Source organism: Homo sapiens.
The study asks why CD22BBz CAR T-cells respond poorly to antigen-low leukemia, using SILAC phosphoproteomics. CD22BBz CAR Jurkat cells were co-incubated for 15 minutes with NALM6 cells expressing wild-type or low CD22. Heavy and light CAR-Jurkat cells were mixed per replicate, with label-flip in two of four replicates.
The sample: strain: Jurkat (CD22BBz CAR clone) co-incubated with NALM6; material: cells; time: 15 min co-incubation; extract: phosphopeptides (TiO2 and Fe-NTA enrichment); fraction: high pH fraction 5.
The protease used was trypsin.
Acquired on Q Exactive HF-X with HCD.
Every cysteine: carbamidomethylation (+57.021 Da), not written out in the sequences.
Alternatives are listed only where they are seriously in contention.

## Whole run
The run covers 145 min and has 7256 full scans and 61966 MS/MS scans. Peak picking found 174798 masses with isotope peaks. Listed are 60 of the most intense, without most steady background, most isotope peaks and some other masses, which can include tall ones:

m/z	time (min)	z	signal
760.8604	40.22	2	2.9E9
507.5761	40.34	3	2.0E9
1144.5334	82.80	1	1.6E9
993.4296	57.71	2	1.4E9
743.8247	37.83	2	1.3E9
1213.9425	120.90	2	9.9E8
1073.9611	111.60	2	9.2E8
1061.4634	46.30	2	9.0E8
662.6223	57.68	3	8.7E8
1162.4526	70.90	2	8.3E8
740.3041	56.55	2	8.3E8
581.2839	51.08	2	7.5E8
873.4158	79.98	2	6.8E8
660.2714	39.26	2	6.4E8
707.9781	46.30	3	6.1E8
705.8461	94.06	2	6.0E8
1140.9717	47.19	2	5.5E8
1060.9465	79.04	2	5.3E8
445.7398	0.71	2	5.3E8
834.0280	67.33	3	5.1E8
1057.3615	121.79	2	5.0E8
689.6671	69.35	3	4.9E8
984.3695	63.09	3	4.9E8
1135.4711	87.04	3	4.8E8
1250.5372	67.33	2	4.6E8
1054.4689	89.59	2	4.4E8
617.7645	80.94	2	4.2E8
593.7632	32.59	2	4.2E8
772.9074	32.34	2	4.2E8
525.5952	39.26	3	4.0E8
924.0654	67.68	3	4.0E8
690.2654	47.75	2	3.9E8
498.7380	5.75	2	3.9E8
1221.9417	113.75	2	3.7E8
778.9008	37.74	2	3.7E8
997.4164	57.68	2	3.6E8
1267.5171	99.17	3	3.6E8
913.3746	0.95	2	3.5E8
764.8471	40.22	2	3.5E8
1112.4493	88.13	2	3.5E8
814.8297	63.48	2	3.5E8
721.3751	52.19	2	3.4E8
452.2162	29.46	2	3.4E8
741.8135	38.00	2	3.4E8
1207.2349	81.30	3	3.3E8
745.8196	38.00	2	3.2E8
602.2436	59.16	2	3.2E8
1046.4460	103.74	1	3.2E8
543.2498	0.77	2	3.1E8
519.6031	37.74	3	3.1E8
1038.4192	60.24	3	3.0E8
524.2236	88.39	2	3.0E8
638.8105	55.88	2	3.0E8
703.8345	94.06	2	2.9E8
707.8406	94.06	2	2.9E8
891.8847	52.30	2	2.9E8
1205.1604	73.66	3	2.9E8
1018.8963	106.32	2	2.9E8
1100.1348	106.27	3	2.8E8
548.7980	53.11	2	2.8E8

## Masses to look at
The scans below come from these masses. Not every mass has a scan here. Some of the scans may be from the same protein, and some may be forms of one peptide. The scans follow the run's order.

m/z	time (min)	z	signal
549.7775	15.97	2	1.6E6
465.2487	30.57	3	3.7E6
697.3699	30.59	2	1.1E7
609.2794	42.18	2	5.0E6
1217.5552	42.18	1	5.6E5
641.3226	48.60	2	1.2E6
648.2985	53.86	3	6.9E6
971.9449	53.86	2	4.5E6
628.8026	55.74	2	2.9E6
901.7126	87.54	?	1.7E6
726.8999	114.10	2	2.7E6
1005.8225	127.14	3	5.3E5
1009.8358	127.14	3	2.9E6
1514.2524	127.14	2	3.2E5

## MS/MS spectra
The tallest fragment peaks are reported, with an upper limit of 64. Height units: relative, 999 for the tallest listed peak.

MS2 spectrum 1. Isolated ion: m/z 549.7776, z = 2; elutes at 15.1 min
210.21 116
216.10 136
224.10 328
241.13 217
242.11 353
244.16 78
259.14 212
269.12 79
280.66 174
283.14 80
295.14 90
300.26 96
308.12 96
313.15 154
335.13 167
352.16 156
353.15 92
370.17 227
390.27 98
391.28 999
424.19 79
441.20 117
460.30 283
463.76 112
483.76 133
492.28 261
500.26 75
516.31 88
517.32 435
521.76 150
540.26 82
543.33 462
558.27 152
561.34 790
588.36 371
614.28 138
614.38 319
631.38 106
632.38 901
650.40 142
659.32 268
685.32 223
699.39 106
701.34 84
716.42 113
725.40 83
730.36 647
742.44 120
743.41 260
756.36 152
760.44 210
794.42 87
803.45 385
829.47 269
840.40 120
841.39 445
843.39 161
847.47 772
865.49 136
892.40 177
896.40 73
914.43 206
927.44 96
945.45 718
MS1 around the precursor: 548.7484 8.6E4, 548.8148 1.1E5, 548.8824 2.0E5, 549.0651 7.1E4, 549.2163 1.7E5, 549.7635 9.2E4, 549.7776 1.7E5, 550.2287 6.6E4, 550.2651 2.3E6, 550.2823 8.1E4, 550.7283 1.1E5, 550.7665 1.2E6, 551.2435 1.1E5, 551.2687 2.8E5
Annotation:
614.28 y5
685.32 y6 +A
756.36 y7 +A
843.39 y8 +S
914.43 y9 +A
516.31 y5-H3PO4
370.17 y7-NH3++
Shortlist:
#1 ALASAAGQT(ph)PK(+4), medium, 65%
#2 other, very low, 35%

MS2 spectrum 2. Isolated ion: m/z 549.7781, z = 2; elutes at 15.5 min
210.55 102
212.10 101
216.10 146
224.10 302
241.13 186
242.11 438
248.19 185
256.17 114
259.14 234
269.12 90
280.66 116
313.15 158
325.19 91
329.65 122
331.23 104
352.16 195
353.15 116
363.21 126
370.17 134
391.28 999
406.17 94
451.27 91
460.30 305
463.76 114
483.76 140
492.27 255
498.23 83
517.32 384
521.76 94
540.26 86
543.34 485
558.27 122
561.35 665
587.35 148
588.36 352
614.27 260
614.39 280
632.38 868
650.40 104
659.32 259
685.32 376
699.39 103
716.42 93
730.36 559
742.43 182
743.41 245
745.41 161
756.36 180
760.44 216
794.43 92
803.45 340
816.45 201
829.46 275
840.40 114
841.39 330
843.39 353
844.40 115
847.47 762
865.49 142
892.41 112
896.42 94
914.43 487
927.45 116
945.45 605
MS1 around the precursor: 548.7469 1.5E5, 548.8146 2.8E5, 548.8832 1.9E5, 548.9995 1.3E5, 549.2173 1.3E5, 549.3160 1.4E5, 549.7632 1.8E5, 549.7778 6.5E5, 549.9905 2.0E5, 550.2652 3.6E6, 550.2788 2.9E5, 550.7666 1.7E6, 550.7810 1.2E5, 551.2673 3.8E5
Annotation:
248.19 y2 +PK(+4)
685.32 y6
756.36 y7 +A
843.39 y8 +S
914.43 y9 +A
256.17 b3 +ALA
331.23 y3-H3PO4
587.35 y6-H3PO4
370.17 y7-NH3++
745.41 y8-H3PO4
816.45 y9-H3PO4
896.42 y9-H2O
325.19 b4-H2O
Shortlist:
#1 ALASAAGQT(ph)PK(+4), high, 99%

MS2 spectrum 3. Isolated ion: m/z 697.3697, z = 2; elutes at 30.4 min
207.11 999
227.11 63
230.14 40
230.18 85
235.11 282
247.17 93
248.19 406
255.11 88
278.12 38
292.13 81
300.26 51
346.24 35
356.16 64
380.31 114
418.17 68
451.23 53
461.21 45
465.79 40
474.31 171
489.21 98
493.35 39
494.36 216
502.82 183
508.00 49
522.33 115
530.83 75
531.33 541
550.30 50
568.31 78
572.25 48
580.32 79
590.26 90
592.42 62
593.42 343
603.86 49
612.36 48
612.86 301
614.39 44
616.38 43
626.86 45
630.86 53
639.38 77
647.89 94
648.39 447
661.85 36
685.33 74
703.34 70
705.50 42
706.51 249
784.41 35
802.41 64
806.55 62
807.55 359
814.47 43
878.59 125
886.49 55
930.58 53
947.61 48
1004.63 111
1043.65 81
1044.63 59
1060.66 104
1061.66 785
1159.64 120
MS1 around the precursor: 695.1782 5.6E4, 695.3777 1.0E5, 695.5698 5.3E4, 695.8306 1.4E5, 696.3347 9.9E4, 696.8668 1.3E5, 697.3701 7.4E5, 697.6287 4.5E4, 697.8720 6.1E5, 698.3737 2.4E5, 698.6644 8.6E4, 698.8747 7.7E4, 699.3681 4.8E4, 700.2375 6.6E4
Annotation:
248.19 y2 +PK(+4)
380.31 y3 +K(+4)
494.36 y4 +N
593.42 y5 +V
706.51 y6 +I
807.55 y7 +T
878.59 y8 +A
1159.64 y11 +GGS(ph)
580.32 y11++
661.85 y12++ +Y
235.11 b2 +AY
292.13 b3 +G
230.18 y2-H2O
947.61 y9-H3PO4
474.31 y9-H3PO4++
1004.63 y10-H3PO4
502.82 y10-H3PO4++
1061.66 y11-H3PO4
531.33 y11-H3PO4++
612.86 y12-H3PO4++
418.17 b5-H3PO4
489.21 b6-H3PO4
590.26 b7-H3PO4
703.34 b8-H3PO4
802.41 b9-H3PO4
207.11 a2
648.39 p-H3PO4++
247.17 int(NK(+4))
278.12 int(YGG)
346.24 int(VNK(+4))
Shortlist:
#1 AYGGS(ph)ATIVNK(+4)PK(+4), high, 99%

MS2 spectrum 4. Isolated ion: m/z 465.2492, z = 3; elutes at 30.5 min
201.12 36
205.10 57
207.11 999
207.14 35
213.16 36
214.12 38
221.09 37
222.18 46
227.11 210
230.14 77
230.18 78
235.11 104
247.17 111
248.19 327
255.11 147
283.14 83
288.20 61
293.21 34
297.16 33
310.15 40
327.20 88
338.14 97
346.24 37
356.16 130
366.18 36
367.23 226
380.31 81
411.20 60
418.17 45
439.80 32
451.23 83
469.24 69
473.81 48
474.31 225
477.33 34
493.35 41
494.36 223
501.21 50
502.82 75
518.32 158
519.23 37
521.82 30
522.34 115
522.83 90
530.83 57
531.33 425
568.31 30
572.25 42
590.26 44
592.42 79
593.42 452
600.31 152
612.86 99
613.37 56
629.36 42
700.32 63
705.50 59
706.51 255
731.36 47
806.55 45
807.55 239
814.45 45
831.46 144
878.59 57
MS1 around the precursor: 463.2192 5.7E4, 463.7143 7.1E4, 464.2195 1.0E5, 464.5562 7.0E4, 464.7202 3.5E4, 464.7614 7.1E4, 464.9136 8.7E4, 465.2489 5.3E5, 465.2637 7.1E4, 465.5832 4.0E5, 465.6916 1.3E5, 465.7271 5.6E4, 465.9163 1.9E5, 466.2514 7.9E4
The same neutral mass as scan 3, in a different charge state and at about the same time. Shared peaks include that scan's b2, y2, y3, y4, y5, y6, y7 and y8.
Annotation:
248.19 y2 +PK(+4)
380.31 y3 +K(+4)
494.36 y4 +N
593.42 y5 +V
706.51 y6 +I
807.55 y7 +T
878.59 y8 +A
439.80 y8++
235.11 b2 +AY
230.18 y2-H2O
477.33 y4-NH3
474.31 y9-H3PO4++
502.82 y10-H3PO4++
531.33 y11-H3PO4++
612.86 y12-H3PO4++
418.17 b5-H3PO4
590.26 b7-H3PO4
207.11 a2
213.16 int(IV)
214.12 int(VN)
221.09 int(YG)
247.17 int(NK(+4))
327.20 int(IVN)
346.24 int(VNK(+4))
Shortlist:
#1 AYGGS(ph)ATIVNK(+4)PK(+4), high, 99%

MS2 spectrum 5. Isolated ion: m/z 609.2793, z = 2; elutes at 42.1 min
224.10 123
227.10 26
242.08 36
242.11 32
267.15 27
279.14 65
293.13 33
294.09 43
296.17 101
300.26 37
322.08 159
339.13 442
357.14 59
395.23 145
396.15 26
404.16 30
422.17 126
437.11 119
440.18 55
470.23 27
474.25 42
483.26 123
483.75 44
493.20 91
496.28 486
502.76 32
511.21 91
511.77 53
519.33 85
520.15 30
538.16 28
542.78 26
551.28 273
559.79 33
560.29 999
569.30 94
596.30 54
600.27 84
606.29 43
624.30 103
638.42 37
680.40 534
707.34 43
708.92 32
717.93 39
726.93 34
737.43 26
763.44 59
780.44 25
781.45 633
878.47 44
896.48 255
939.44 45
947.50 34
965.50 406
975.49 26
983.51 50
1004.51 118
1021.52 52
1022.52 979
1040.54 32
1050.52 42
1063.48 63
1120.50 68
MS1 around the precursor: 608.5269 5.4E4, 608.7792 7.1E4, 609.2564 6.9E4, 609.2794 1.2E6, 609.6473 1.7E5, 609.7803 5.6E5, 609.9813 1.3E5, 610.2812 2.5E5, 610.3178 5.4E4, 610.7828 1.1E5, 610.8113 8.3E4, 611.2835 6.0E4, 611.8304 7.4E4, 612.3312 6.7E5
Annotation:
296.17 y2 +DR(+6)
395.23 y3 +V
496.28 y4 +T
680.40 y6 +AL
781.45 y7 +T
896.48 y8 +D
1063.48 y9 +S(ph)
1120.50 y10 +G
322.08 b3 +PGS(ph)
437.11 b4 +D
538.16 b5 +T
279.14 y2-NH3
763.44 y7-H2O
878.47 y8-H2O
965.50 y9-H3PO4
483.26 y9-H3PO4++
1022.52 y10-H3PO4
511.77 y10-H3PO4++
224.10 b3-H3PO4
339.13 b4-H3PO4
440.18 b5-H3PO4
520.15 b5-H2O
511.21 b6-H3PO4
624.30 b7-H3PO4
939.44 b10-H3PO4
294.09 a3
560.29 p-H3PO4++
600.27 p-H2O++
Shortlist:
#1 PGS(ph)DTALTVDR(+6), high, 99%

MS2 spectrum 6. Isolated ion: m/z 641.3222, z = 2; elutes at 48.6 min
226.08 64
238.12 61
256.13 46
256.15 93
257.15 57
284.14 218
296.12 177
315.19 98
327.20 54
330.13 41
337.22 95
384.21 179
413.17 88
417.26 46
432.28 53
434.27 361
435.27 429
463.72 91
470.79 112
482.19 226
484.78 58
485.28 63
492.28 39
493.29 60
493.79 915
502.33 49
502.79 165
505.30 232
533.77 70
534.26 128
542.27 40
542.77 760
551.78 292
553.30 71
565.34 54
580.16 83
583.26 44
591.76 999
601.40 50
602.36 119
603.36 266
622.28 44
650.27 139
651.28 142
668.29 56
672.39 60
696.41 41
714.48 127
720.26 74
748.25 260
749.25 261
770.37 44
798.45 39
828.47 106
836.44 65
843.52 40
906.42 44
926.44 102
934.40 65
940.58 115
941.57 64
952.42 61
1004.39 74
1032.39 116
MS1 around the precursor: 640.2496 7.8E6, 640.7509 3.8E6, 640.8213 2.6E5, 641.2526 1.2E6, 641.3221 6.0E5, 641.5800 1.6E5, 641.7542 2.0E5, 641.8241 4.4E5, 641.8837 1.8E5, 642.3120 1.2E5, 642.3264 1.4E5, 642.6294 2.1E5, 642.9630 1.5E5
Annotation:
502.33 y4
601.40 y5 +V
714.48 y6 +L
843.52 y7 +E
940.58 y8 +P
470.79 y8++
505.30 y9-H3PO4++
Shortlist:
#1 SSS(ph)PELVTHLK(+4), low, 60%
#2 S(ph)SSPELVTHLK(+4), very low, 10%
#3 other, very low, 30%

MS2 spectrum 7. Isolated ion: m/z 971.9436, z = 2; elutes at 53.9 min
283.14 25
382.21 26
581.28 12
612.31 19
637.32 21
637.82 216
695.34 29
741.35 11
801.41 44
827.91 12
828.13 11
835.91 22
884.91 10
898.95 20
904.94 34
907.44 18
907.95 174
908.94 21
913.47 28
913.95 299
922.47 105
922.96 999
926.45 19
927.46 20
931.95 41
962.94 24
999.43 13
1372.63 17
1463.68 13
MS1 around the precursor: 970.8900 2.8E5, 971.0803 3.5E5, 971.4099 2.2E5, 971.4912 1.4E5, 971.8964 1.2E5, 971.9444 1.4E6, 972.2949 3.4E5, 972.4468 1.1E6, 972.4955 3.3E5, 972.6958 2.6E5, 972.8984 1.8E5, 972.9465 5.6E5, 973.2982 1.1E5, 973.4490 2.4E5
Annotation:
382.21 y4
612.31 y6 +TE
741.35 y7 +E
999.43 y9 +EE
581.28 y10++ +R(+6)
637.82 y11++ +I
695.34 y12++ +D
801.41 y14++ +LV
884.91 y15++ +S(ph)
1372.63 y12-NH3
922.96 p-H3PO4++
962.94 p-H2O++
Shortlist:
#1 SSS(ph)LVDIR(+6)EEETEGGSR(+6), fairly high, 95%

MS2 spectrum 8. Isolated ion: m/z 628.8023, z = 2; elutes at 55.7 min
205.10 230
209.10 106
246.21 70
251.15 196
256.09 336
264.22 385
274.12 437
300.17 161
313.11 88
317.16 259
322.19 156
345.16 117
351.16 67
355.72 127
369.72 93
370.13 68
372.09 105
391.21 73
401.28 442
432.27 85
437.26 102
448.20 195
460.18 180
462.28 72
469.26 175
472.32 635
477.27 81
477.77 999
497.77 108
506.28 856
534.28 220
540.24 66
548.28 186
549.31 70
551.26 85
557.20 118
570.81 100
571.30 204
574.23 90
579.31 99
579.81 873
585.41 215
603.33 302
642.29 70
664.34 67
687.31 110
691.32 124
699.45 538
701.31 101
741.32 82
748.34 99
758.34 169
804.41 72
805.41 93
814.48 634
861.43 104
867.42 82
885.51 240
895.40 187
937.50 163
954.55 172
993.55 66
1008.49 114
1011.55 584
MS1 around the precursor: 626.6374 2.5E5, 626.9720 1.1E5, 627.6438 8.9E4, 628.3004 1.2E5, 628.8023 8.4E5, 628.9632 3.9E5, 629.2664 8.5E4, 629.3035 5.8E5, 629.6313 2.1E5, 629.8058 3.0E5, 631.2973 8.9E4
Annotation:
264.22 y2 +LK(+4)
401.28 y3 +H
472.32 y4 +A
585.41 y5 +I
699.45 y6 +N
814.48 y7 +D
885.51 y8 +A
205.10 b2 +FG
372.09 b3 +S(ph)
246.21 y2-H2O
477.77 y9-H3PO4++
1011.55 y10-H3PO4
506.28 y10-H3PO4++
274.12 b3-H3PO4
345.16 b4-H3PO4
460.18 b5-H3PO4
574.23 b6-H3PO4
687.31 b7-H3PO4
758.34 b8-H3PO4
895.40 b9-H3PO4
448.20 b9-H3PO4++
1008.49 b10-H3PO4
579.81 p-H3PO4++
209.10 int(AH)
251.15 int(HL)
322.19 int(IAH)
Shortlist:
#1 FGS(ph)ADNIAHLK(+4), high, 99%

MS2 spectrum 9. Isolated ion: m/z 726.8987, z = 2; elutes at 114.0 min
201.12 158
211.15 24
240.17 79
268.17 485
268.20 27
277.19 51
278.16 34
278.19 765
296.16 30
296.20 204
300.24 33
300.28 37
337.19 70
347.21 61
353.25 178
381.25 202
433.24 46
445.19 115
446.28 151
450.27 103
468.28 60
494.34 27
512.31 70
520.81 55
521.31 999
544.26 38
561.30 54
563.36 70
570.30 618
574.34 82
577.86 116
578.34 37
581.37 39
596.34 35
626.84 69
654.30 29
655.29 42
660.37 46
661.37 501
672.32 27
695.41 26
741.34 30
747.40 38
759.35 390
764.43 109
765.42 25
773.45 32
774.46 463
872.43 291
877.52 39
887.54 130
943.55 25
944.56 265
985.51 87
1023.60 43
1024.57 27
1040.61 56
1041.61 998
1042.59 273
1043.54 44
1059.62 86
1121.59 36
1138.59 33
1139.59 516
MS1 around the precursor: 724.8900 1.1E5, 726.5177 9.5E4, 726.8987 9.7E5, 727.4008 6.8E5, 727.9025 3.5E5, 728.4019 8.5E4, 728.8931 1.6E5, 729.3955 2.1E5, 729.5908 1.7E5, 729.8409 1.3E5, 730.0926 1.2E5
Annotation:
278.19 y2 +PR(+6)
445.19 y3 +S(ph)
544.26 y4 +V
672.32 y5 +Q
759.35 y6 +S
872.43 y7 +L
1139.59 y10 +PGL
570.30 y10++
626.84 y11++ +L
201.12 b2 +LS
468.28 b5 +LPG
581.37 b6 +L
347.21 y3-H3PO4
446.28 y4-H3PO4
574.34 y5-H3PO4
654.30 y5-H2O
655.29 y5-NH3
661.37 y6-H3PO4
741.34 y6-H2O
774.46 y7-H3PO4
887.54 y8-H3PO4
944.56 y9-H3PO4
1041.61 y10-H3PO4
1121.59 y10-H2O
521.31 y10-H3PO4++
561.30 y10-H2O++
577.86 y11-H3PO4++
296.20 b3-H2O
450.27 b5-H2O
563.36 b6-H2O
211.15 int(LP)
268.17 int(LPG)
381.25 int(LPGL)
596.34 int(PGLLSQ)
Shortlist:
#1 LSLPGLLSQVS(ph)PR(+6), high, 99%

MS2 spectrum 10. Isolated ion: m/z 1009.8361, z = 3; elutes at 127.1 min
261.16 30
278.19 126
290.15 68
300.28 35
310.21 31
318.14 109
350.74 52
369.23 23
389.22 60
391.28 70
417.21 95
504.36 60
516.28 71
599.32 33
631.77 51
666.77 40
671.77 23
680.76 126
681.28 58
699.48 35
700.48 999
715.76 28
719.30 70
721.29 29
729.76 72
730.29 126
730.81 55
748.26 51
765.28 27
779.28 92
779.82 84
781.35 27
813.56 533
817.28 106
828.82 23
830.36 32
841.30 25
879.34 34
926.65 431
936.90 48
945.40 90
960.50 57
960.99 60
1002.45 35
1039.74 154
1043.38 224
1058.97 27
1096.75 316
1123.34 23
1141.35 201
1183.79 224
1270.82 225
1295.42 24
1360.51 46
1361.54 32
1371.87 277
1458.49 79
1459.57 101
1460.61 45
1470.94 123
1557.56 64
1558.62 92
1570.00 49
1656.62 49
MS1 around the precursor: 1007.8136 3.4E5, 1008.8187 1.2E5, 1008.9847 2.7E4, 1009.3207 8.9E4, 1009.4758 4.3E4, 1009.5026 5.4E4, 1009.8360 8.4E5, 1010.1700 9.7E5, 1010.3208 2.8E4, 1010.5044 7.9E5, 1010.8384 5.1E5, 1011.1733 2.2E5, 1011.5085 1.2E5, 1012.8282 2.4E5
Annotation:
278.19 y2 +PR(+6)
391.28 y3 +L
504.36 y4 +L
700.48 y6 +PV
350.74 y6++
813.56 y7 +L
926.65 y8 +L
1039.74 y9 +L
1096.75 y10 +G
1183.79 y11 +S
1270.82 y12 +S
1371.87 y13 +T
1470.94 y14 +V
1570.00 y15 +V
748.26 b6
1141.35 b9 +S(ph)PE
1295.42 b11 +PG
1458.49 b12 +Y
729.76 b12++
1557.56 b13 +V
779.28 b13++
1656.62 b14 +V
828.82 b14++
879.34 b15++ +T
261.16 y2-NH3
817.28 b7-H3PO4
1043.38 b9-H3PO4
1123.34 b9-H2O
1360.51 b12-H3PO4
680.76 b12-H3PO4++
1459.57 b13-H3PO4
730.29 b13-H3PO4++
830.36 b15-H3PO4++
1002.45 b19-H3PO4++
1058.97 b20-H3PO4++
310.21 int(LPV)
318.14 int(PGY)
417.21 int(PGYV)
516.28 int(PGYVV)
Shortlist:
#1 SDS(ph)R(+6)SES(ph)PEPGYVVTSSGLLLPVLLPR(+6), low, 45%
#2 SDSR(+6)S(ph)ES(ph)PEPGYVVTSSGLLLPVLLPR(+6), very low, 30%
#3 S(ph)DSR(+6)SES(ph)PEPGYVVTSSGLLLPVLLPR(+6), very low, 20%

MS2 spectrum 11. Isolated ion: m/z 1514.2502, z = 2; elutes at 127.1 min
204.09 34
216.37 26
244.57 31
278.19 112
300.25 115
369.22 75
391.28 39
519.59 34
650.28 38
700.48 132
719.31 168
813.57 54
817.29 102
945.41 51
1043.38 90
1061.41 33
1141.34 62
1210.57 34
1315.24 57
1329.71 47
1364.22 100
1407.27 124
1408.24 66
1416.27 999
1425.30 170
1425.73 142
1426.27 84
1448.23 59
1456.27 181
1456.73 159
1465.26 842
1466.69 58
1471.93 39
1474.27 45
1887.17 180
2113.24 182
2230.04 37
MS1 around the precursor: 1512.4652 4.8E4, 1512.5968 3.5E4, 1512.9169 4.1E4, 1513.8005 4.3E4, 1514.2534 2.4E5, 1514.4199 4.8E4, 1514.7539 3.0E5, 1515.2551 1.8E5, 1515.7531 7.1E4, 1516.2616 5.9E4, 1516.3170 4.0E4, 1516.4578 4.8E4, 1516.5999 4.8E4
Annotation:
278.19 y2 +PR(+6)
391.28 y3 +L
700.48 y6 +PVL
813.57 y7 +L
1887.17 y18
2113.24 y20 +PE
1329.71 y24++
1141.34 b9
1364.22 y25-H3PO4++
650.28 b6-H3PO4
817.29 b7-H3PO4
1043.38 b9-H3PO4
2230.04 b21-H3PO4
1465.26 p-H3PO4++
Shortlist:
#1 SDS(ph)R(+6)SES(ph)PEPGYVVTSSGLLLPVLLPR(+6), very low, 30%
#2 SDSR(+6)S(ph)ES(ph)PEPGYVVTSSGLLLPVLLPR(+6), very low, 30%
#3 S(ph)DSR(+6)SES(ph)PEPGYVVTSSGLLLPVLLPR(+6), very low, 25%

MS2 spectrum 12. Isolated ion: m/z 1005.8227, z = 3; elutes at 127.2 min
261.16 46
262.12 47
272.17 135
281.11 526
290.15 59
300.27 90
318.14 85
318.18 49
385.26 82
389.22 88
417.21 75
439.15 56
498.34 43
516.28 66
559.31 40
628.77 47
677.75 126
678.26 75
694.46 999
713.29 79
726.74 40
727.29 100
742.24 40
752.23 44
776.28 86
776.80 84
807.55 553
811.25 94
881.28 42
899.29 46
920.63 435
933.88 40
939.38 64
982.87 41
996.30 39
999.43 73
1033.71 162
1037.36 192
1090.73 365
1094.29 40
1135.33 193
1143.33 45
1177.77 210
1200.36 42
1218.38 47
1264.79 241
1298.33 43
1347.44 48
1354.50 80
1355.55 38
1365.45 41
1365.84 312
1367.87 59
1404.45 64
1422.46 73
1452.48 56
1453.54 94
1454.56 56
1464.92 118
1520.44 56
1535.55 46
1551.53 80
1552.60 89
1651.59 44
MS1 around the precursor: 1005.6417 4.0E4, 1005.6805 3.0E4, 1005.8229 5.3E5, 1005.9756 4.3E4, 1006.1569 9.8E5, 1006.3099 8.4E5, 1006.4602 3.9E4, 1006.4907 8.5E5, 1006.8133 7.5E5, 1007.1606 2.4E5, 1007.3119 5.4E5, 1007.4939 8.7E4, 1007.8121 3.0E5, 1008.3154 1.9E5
Annotation:
272.17 y2 +PR
385.26 y3 +L
498.34 y4 +L
694.46 y6 +PV
807.55 y7 +L
920.63 y8 +L
1033.71 y9 +L
1090.73 y10 +G
1177.77 y11 +S
1264.79 y12 +S
1365.84 y13 +T
1464.92 y14 +V
742.24 b6
1135.33 b9 +S(ph)PE
1452.48 b12 +PGY
726.74 b12++
1551.53 b13 +V
776.28 b13++
811.25 b7-H3PO4
1037.36 b9-H3PO4
1354.50 b12-H3PO4
677.75 b12-H3PO4++
727.29 b13-H3PO4++
982.87 b18-H2O++
999.43 b19-H3PO4++
318.14 int(PGY)
417.21 int(PGYV)
516.28 int(PGYVV)
Shortlist:
#1 SDS(ph)RSES(ph)PEPGYVVTSSGLLLPVLLPR, low, 40%
#2 S(ph)DSRSES(ph)PEPGYVVTSSGLLLPVLLPR, very low, 30%
#3 SDSRS(ph)ES(ph)PEPGYVVTSSGLLLPVLLPR, very low, 25%

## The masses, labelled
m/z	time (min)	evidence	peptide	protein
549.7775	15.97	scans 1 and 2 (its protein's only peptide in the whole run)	ALASAAGQT(ph)PK(+4)	E2F2 (rests on one peptide)
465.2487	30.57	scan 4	AYGGS(ph)ATIVNK(+4)PK(+4)	TMCC3
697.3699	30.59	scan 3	AYGGS(ph)ATIVNK(+4)PK(+4)	TMCC3
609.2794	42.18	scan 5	PGS(ph)DTALTVDR(+6)	TMCC3
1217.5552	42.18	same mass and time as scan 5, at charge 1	PGS(ph)DTALTVDR(+6)	TMCC3
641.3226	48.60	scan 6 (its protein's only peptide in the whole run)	SSS(ph)PELVTHLK(+4) (uncertain)	ARHGAP1, if the peptide is right (rests on one peptide)
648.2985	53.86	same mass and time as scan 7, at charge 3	SSS(ph)LVDIR(+6)EEETEGGSR(+6)	ALS2
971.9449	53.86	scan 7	SSS(ph)LVDIR(+6)EEETEGGSR(+6)	ALS2
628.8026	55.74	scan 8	FGS(ph)ADNIAHLK(+4)	TMCC3 (or a close relative)
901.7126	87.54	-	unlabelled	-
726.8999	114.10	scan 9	LSLPGLLSQVS(ph)PR(+6)	ALS2
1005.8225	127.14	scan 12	SDS(ph)RSES(ph)PEPGYVVTSSGLLLPVLLPR (site uncertain)	ALS2
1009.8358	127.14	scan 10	SDS(ph)R(+6)SES(ph)PEPGYVVTSSGLLLPVLLPR(+6) (site uncertain)	ALS2
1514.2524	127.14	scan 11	SDS(ph)R(+6)SES(ph)PEPGYVVTSSGLLLPVLLPR(+6) (site uncertain)	ALS2

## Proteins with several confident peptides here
- Scans 3, 4, 5 and 8: 3 peptides of Transmembrane and coiled-coil domain protein 3 (TMCC3, Q9ULS5). These scans cover residues 2-12, 214-224 and 238-250 of its 477 residues. 1 of the peptides could also come from a close relative.
- Scans 7, 9, 10, 11 and 12: 3 peptides of Alsin (ALS2, Q96Q42). These scans cover residues 464-480, 482-494 and 1458-1484 of its 1657 residues.